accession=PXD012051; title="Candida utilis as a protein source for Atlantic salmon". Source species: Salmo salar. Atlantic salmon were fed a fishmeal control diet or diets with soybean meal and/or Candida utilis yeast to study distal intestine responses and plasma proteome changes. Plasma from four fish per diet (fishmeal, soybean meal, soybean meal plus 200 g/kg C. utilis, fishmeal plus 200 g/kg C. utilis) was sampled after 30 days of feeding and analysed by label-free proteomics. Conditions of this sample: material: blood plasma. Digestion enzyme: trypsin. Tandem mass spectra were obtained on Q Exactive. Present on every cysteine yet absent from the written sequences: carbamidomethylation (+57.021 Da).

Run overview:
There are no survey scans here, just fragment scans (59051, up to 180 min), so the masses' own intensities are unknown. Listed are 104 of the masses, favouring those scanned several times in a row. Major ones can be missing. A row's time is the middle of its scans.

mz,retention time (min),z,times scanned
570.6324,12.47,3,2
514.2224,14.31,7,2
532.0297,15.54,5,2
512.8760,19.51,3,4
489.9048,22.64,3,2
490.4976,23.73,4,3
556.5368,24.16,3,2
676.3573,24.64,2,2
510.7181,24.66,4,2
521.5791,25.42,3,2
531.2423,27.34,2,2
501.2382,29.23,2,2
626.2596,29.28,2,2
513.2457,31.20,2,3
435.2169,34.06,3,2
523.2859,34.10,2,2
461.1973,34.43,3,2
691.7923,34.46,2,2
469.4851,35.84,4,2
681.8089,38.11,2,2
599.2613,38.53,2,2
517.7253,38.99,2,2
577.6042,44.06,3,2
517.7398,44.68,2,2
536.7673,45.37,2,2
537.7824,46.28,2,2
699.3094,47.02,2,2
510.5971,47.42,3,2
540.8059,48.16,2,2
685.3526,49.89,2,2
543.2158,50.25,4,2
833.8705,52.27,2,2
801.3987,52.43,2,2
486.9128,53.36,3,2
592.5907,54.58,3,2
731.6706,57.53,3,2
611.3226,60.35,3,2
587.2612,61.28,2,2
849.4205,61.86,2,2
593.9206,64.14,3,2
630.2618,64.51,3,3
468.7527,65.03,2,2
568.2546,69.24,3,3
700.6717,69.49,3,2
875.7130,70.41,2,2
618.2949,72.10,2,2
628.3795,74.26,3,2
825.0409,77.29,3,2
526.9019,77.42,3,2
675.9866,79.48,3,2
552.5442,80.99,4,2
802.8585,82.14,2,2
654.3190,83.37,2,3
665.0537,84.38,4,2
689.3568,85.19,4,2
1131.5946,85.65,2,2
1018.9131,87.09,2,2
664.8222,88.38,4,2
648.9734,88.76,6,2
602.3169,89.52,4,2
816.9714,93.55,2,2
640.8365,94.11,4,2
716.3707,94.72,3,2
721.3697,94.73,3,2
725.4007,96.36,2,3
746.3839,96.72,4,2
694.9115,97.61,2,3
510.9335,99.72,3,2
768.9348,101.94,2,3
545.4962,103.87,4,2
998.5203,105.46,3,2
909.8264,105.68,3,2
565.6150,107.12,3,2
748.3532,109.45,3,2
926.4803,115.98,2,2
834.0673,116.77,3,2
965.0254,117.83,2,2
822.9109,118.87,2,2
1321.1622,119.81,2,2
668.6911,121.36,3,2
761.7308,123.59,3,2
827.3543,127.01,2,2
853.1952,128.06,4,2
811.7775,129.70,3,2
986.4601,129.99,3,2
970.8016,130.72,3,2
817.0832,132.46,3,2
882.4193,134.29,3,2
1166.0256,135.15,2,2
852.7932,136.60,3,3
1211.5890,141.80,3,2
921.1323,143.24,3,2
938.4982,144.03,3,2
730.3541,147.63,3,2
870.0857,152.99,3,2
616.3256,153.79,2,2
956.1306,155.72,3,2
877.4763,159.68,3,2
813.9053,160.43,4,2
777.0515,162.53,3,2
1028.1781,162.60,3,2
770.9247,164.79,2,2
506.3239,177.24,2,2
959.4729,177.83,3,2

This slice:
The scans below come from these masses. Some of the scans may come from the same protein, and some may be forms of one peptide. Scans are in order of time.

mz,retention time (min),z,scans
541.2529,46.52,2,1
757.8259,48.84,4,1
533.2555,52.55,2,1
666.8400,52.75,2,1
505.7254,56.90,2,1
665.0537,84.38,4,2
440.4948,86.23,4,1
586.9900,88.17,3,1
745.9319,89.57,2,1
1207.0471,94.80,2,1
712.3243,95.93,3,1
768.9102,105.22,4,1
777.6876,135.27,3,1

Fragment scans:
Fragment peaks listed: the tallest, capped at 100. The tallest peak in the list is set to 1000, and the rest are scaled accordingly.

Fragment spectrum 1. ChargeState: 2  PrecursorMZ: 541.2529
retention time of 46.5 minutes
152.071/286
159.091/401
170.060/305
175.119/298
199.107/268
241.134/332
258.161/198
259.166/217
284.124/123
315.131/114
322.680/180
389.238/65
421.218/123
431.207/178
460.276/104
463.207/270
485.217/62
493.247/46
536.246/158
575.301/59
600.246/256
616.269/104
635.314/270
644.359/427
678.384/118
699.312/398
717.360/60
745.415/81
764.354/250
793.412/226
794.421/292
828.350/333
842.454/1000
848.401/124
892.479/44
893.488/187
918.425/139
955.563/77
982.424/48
Ion assignments: 175.119 = y1, 485.217 = y3, 600.246 = y4, 699.312 = y5, 828.350 = y6, 463.207 = y7²⁺, 982.424 = y8, 421.218 = y3-CH4SO, 536.246 = y4-CH4SO, 635.314 = y5-CH4SO, 764.354 = y6-CH4SO, 431.207 = y7-CH4SO²⁺, 918.425 = y8-CH4SO, 284.124 = int(GPE)
Top candidate: VGPEVDM[Oxidation]YR [0.99]

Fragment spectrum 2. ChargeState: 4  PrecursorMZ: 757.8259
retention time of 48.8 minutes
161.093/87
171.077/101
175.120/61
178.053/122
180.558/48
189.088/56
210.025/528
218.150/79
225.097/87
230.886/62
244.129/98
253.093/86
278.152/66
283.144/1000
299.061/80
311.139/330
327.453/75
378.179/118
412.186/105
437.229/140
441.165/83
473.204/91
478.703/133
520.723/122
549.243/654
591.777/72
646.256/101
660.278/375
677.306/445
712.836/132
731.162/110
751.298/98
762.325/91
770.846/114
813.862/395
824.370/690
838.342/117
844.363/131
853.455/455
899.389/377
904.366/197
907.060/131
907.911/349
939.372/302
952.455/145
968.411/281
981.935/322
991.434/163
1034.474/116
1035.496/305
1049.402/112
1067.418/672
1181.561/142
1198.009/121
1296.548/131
Ion assignments: 218.150 = y2, 378.179 = y3, 549.243 = y5, 677.306 = y6, 824.370 = y7, 952.455 = y8, 1296.548 = y11, 712.836 = y12²⁺, 813.862 = y14²⁺, 907.911 = y16²⁺, 311.139 = b2, 412.186 = b3, 751.298 = b6, 939.372 = b8, 1067.418 = b9, 660.278 = y6-NH3, 899.389 = y16-NH3²⁺, 1049.402 = b9-H2O, 283.144 = a2, 161.093 = int(TS-CO), 171.077 = int(TS-H2O), 189.088 = int(TS), 225.097 = int(SH), 244.129 = int(DK), 253.093 = int(HN[Deamidated])
Top candidate: FYTSHN[Deamidated]GMQFSTSDKDNDKFQGNCAK [0.95]

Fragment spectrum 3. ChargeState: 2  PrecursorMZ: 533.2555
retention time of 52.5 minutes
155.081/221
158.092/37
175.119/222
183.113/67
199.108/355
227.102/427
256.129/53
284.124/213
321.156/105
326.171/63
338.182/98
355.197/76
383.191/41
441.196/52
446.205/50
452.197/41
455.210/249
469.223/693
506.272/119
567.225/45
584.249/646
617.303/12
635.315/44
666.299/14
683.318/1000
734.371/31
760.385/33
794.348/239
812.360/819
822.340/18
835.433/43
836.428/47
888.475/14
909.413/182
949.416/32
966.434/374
Relative to scan 1, the neutral mass is about 15.99 Da lighter. Shared peaks include scan 1's y1. Shifted by that mass, divided by the ion's charge: that scan's y3 to 469.223, y4 to 584.249, y5 to 683.318, y6 to 812.360, y7²⁺ to 455.210.
Ion assignments: 175.119 = y1, 338.182 = y2, 469.223 = y3, 584.249 = y4, 683.318 = y5, 812.360 = y6, 909.413 = y7, 455.210 = y7²⁺, 966.434 = y8, 383.191 = b4, 158.092 = y1-NH3, 321.156 = y2-NH3, 452.197 = y3-NH3, 567.225 = y4-NH3, 794.348 = y6-H2O, 446.205 = y7-H2O²⁺, 949.416 = y8-NH3, 355.197 = a4, 155.081 = int(GP), 199.108 = int(PE-CO), 227.102 = int(PE), 284.124 = int(GPE), 326.171 = int(PEV), 441.196 = int(PEVD)
Top candidate: VGPEVDMYR [0.99]

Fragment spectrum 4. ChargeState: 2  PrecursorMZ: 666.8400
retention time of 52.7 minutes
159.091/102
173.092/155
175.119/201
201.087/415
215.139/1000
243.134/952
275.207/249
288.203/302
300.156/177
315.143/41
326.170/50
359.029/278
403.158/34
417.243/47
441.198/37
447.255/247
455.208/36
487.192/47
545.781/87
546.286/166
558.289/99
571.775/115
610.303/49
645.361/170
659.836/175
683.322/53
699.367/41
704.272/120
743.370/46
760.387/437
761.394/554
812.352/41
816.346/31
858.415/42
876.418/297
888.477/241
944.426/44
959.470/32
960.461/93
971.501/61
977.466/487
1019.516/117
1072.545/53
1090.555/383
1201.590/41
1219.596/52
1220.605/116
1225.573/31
Ion assignments: 275.207 = y2, 447.255 = y4, 761.394 = y6, 876.418 = y7, 977.466 = y8, 1090.555 = y9, 545.781 = y9²⁺, 1219.596 = y10, 610.303 = y10²⁺, 243.134 = b2, 558.289 = y5-NH3, 858.415 = y7-H2O, 959.470 = y8-H2O, 1072.545 = y9-H2O, 1201.590 = y10-H2O, 215.139 = a2, 315.143 = int(WQ), 403.158 = int(TDW), 487.192 = int(DWQG), 159.091 = W immonium
Top candidate: IELTDWQGN[Deamidated]KK [0.95]

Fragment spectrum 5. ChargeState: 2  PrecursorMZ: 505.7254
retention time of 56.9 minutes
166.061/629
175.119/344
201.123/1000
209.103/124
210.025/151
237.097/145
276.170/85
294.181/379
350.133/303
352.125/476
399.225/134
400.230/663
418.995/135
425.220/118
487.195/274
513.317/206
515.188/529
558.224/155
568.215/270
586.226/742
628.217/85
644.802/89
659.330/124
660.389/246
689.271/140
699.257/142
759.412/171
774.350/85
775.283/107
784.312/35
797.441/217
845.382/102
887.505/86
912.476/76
Ion assignments: 294.181 = y2, 425.220 = y3, 659.330 = y5, 774.350 = y6, 845.382 = y7, 166.061 = b1, 237.097 = b2, 352.125 = b3, 515.188 = b4, 586.226 = b5, 276.170 = y2-H2O, 568.215 = b5-H2O, 699.257 = b6-H2O, 350.133 = b6-H2O²⁺, 209.103 = a2, 487.195 = a4
Top candidate: [Formyl]-HADYAMFK [0.90]

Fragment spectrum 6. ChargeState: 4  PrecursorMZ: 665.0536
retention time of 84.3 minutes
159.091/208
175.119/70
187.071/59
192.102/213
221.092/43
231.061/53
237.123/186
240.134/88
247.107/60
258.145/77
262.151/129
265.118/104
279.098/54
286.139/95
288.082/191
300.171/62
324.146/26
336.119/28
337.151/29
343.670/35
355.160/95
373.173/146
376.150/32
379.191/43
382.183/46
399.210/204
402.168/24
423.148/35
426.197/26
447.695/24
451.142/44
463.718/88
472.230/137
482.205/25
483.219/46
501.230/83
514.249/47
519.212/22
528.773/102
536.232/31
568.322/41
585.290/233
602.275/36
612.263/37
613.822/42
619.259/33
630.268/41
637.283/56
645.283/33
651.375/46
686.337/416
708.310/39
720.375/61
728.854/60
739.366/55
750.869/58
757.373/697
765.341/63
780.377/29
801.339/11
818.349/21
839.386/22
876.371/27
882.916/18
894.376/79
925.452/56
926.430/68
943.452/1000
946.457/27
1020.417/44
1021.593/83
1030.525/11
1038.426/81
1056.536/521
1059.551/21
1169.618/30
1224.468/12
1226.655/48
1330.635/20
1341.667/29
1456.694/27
Ion assignments: 175.119 = y1, 262.151 = y2, 399.210 = y3, 585.290 = y4, 686.337 = y5, 343.670 = y5²⁺, 757.373 = y6, 379.191 = y6²⁺, 943.452 = y7, 472.230 = y7²⁺, 1056.536 = y8, 528.773 = y8²⁺, 1169.618 = y9, 1226.655 = y10, 613.822 = y10²⁺, 1341.667 = y11, 1456.694 = y12, 728.854 = y12²⁺, 265.118 = b2, 637.283 = b5, 708.310 = b6, 765.341 = b7, 894.376 = b8, 447.695 = b8²⁺, 1038.426 = b10, 801.339 = b15²⁺, 382.183 = y3-NH3, 739.366 = y6-H2O, 925.452 = y7-H2O, 926.430 = y7-NH3, 463.718 = y7-NH3²⁺, 247.107 = b2-H2O, 376.150 = b3-H2O, 876.371 = b8-H2O, 482.205 = b9-H2O²⁺, 1020.417 = b10-H2O, 237.123 = a2, 187.071 = int(DA), 221.092 = int(GY), 231.061 = int(DN[Deamidated]), 240.134 = int(EK-H2O), 258.145 = int(EK), 279.098 = int(YD), 286.139 = int(N[Deamidated]GI), 288.082 = int(DN[Deamidated]G), 300.171 = int(IW), 324.146 = int(WH), 336.119 = int(GYD), 355.160 = int(EKD-H2O), 373.173 = int(EKD), 423.148 = int(SGYD), 451.142 = int(GYDN[Deamidated]), 159.091 = W immonium
Top candidate: YTEKDAGESGYDN[Deamidated]GIIWATWHSR [0.99]

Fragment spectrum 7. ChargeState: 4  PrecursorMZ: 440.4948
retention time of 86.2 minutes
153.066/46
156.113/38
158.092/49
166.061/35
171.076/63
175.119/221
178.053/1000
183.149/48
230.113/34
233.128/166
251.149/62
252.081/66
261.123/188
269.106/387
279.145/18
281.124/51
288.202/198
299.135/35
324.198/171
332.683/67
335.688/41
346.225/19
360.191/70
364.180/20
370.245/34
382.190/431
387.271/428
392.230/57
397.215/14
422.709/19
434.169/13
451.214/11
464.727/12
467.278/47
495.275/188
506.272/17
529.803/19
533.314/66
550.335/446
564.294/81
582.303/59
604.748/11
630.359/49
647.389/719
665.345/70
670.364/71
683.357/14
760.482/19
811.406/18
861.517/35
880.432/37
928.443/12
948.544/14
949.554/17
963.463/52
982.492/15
Ion assignments: 175.119 = y1, 288.202 = y2, 387.271 = y3, 550.335 = y4, 647.389 = y5, 324.198 = y5²⁺, 861.517 = y7, 948.544 = y8, 269.106 = b2, 382.190 = b3, 495.275 = b4, 582.303 = b5, 683.357 = b6, 811.406 = b7, 158.092 = y1-NH3, 370.245 = y3-NH3, 533.314 = y4-NH3, 630.359 = y5-NH3, 529.803 = y9-H2O²⁺, 364.180 = b3-H2O, 564.294 = b5-H2O, 665.345 = b6-H2O, 880.432 = b8-H2O, 467.278 = a4, 230.113 = int(TQ), 233.128 = int(PY-CO), 251.149 = int(HL), 261.123 = int(PY), 360.191 = int(PYV)
Top candidate: MHLLSTQSTIPYVLR [0.99]

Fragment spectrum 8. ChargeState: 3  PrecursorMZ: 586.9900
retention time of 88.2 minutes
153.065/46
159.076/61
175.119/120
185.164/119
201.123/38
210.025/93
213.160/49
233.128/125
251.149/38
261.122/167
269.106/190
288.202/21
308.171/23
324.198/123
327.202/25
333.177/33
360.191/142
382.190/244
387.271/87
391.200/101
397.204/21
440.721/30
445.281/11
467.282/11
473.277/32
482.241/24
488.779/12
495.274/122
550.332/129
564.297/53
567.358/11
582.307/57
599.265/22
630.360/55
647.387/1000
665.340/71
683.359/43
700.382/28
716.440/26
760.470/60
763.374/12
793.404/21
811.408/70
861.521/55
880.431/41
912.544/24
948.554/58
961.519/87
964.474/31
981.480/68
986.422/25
The same neutral mass as scan 7, in a different charge state, but 2 min later. The peaks in common include scan 7's y1, y2, y3, y4, y5, y5²⁺, y7 and y8.
Ion assignments: 175.119 = y1, 288.202 = y2, 387.271 = y3, 550.332 = y4, 647.387 = y5, 324.198 = y5²⁺, 760.470 = y6, 861.521 = y7, 948.554 = y8, 269.106 = b2, 382.190 = b3, 495.274 = b4, 582.307 = b5, 683.359 = b6, 811.408 = b7, 630.360 = y5-NH3, 564.297 = b5-H2O, 665.340 = b6-H2O, 333.177 = b6-H2O²⁺, 793.404 = b7-H2O, 397.204 = b7-H2O²⁺, 880.431 = b8-H2O, 440.721 = b8-H2O²⁺, 981.480 = b9-H2O, 467.282 = a4, 185.164 = int(VL-CO), 201.123 = int(LS), 213.160 = int(VL), 233.128 = int(PY-CO), 251.149 = int(HL), 261.122 = int(PY), 360.191 = int(PYV), 473.277 = int(IPYV)
Top candidate: MHLLSTQSTIPYVLR [0.99]

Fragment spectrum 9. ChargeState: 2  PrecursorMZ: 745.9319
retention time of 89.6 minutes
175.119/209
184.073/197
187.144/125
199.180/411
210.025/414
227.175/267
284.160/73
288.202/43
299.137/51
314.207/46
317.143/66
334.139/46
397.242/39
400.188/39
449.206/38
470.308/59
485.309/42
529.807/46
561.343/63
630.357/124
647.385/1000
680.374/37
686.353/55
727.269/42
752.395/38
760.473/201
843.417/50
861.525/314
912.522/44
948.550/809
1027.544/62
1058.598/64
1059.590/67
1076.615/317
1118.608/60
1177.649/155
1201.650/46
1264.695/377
Relative to scan 8, this peptide measures about 268.10 Da lighter. Shared peaks include scan 8's y1, y2, y5, y6, y7 and y8. Shifted by that mass: scan 8's b4 to 227.175 (b2 here), b5 to 314.207 (b3 here).
Ion assignments: 175.119 = y1, 288.202 = y2, 647.385 = y5, 760.473 = y6, 861.525 = y7, 948.550 = y8, 1076.615 = y9, 1177.649 = y10, 1264.695 = y11, 227.175 = b2, 314.207 = b3, 630.357 = b6, 1058.598 = y9-H2O, 1059.590 = y9-NH3, 529.807 = y9-H2O²⁺, 680.374 = y12-H2O²⁺, 397.242 = b4-H2O, 199.180 = a2, 299.137 = int(STQ-H2O), 317.143 = int(STQ)
Top candidate: LLSTQSTIPYVLR [0.99]

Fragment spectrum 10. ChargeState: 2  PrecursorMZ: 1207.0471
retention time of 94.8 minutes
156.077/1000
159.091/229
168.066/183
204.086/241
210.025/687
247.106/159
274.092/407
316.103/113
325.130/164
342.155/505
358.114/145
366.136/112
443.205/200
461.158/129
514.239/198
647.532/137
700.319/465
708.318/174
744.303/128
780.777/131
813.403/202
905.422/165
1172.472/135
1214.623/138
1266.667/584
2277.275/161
Ion assignments: 156.077 = y1, 342.155 = y2, 443.205 = y3, 514.239 = y4, 700.319 = y5, 813.403 = y6, 708.318 = b6, 744.303 = b14²⁺, 247.106 = b2-H2O, 159.091 = W immonium
Top candidate: YTEKDAGESGYDNGIIWATWH [0.90]

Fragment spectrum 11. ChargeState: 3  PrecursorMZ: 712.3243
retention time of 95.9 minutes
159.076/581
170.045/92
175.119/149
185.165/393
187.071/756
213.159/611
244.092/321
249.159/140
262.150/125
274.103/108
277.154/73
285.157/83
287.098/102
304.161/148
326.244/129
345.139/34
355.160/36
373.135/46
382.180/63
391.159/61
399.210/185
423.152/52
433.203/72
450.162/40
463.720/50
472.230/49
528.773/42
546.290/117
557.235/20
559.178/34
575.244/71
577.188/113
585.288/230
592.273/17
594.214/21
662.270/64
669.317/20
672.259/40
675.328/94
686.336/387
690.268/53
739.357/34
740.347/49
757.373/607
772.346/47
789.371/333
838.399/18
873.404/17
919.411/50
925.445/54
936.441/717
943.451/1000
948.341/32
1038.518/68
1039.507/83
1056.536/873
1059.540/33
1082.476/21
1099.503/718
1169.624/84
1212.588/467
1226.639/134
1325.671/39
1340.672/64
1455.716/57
Relative to scan 6, this peptide measures about 522.23 Da lighter. The peaks in common include that scan's y5, y6, y7, y7²⁺, y8, y8²⁺, y9 and y10.
Ion assignments: 175.119 = y1, 262.150 = y2, 399.210 = y3, 585.288 = y4, 686.336 = y5, 757.373 = y6, 943.451 = y7, 472.230 = y7²⁺, 1056.536 = y8, 528.773 = y8²⁺, 1169.624 = y9, 1226.639 = y10, 1340.672 = y11, 1455.716 = y12, 838.399 = y14²⁺, 187.071 = b2, 244.092 = b3, 373.135 = b4, 382.180 = y3-NH3, 739.357 = y6-H2O, 740.347 = y6-NH3, 925.445 = y7-H2O, 463.720 = y7-NH3²⁺, 1038.518 = y8-H2O, 1039.507 = y8-NH3, 873.404 = y15-NH3²⁺, 159.076 = a2, 345.139 = a4, 274.103 = int(GES), 285.157 = int(NGI), 287.098 = int(DNG), 423.152 = int(SGYD), 450.162 = int(GYDN)
Top candidate: DAGESGYDNGIIWATWHSR [0.99]

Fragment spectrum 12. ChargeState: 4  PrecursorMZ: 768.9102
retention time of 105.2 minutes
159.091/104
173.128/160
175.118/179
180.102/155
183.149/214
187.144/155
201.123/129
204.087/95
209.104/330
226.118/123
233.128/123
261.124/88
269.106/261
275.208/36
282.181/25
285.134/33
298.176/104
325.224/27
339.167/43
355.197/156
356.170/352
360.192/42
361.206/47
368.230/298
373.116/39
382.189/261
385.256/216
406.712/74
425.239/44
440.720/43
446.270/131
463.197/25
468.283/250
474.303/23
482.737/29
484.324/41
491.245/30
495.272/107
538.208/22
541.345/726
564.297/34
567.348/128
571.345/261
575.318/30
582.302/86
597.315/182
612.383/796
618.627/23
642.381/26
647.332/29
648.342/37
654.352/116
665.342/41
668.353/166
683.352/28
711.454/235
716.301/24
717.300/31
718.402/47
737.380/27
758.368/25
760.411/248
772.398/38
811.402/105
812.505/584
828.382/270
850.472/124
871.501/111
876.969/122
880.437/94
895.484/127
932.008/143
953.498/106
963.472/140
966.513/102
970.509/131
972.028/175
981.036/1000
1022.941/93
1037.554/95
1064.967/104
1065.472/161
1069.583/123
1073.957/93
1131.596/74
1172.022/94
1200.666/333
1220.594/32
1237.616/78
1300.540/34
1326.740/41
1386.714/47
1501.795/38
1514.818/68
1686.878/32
Ion assignments: none made
Top candidate: no reliable match

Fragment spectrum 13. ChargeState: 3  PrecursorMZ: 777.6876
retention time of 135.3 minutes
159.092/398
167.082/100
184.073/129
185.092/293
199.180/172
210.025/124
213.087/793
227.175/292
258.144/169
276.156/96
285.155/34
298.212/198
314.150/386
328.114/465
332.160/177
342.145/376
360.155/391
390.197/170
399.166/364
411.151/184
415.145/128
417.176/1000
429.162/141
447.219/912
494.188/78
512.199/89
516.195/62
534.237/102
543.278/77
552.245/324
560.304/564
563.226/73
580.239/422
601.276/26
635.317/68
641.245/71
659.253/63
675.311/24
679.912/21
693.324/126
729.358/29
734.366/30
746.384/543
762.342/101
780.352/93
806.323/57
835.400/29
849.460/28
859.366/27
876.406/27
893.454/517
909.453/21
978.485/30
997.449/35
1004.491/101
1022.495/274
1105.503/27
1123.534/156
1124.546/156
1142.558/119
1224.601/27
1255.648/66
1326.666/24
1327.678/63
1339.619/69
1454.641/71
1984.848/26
Ion assignments: 276.156 = y2, 390.197 = y3, 447.219 = y4, 560.304 = y5, 746.384 = y6, 893.454 = y7, 1022.495 = y8, 1123.534 = y9, 1339.619 = y11, 1454.641 = y12, 876.406 = y15²⁺, 213.087 = b2, 360.155 = b3, 417.176 = b4, 580.239 = b5, 693.324 = b6, 780.352 = b7, 258.144 = y2-H2O, 543.278 = y5-NH3, 729.358 = y6-NH3, 1004.491 = y8-H2O, 342.145 = b3-H2O, 399.166 = b4-H2O, 675.311 = b6-H2O, 762.342 = b7-H2O, 185.092 = a2, 332.160 = a3, 552.245 = a5, 285.155 = int(LGN), 328.114 = int(PDD), 415.145 = int(SPDD), 429.162 = int(PDDT), 659.253 = int(PDDTTE), 159.092 = W immonium, 1124.546 = y9 iso1
Top candidate: [Delta:H(2)C(2)]-EGFGYLSPDDTTEFWLGNEK [0.90]

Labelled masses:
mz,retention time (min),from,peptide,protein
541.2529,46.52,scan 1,VGPEVDM[Oxidation]YR,fgg
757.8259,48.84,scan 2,FYTSHN[Deamidated]GMQFSTSDKDNDKFQGNCAK,fgg
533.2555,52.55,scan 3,VGPEVDMYR,fgg
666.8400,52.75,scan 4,IELTDWQGN[Deamidated]KK,fgg
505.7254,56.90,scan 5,[Formyl]-HADYAMFK,fgg
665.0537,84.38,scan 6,YTEKDAGESGYDN[Deamidated]GIIWATWHSR,fgg
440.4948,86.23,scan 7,MHLLSTQSTIPYVLR,fgg
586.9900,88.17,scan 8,MHLLSTQSTIPYVLR,fgg
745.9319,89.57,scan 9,LLSTQSTIPYVLR,fgg
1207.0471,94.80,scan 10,YTEKDAGESGYDNGIIWATWH,fgg
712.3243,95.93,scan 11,DAGESGYDNGIIWATWHSR,fgg
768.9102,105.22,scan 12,unassigned,-
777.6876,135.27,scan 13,[Delta:H(2)C(2)]-EGFGYLSPDDTTEFWLGNEK,fgg

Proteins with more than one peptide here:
- Scans 1, 2, 3, 4, 5, 6, 7, 8, 9, 10, 11 and 13: 10 peptides of Fibrinogen gamma chain (fgg, A0A1S3RF10). These scans cover residues 232-294, 322-347 and 373-395 of its 429 residues.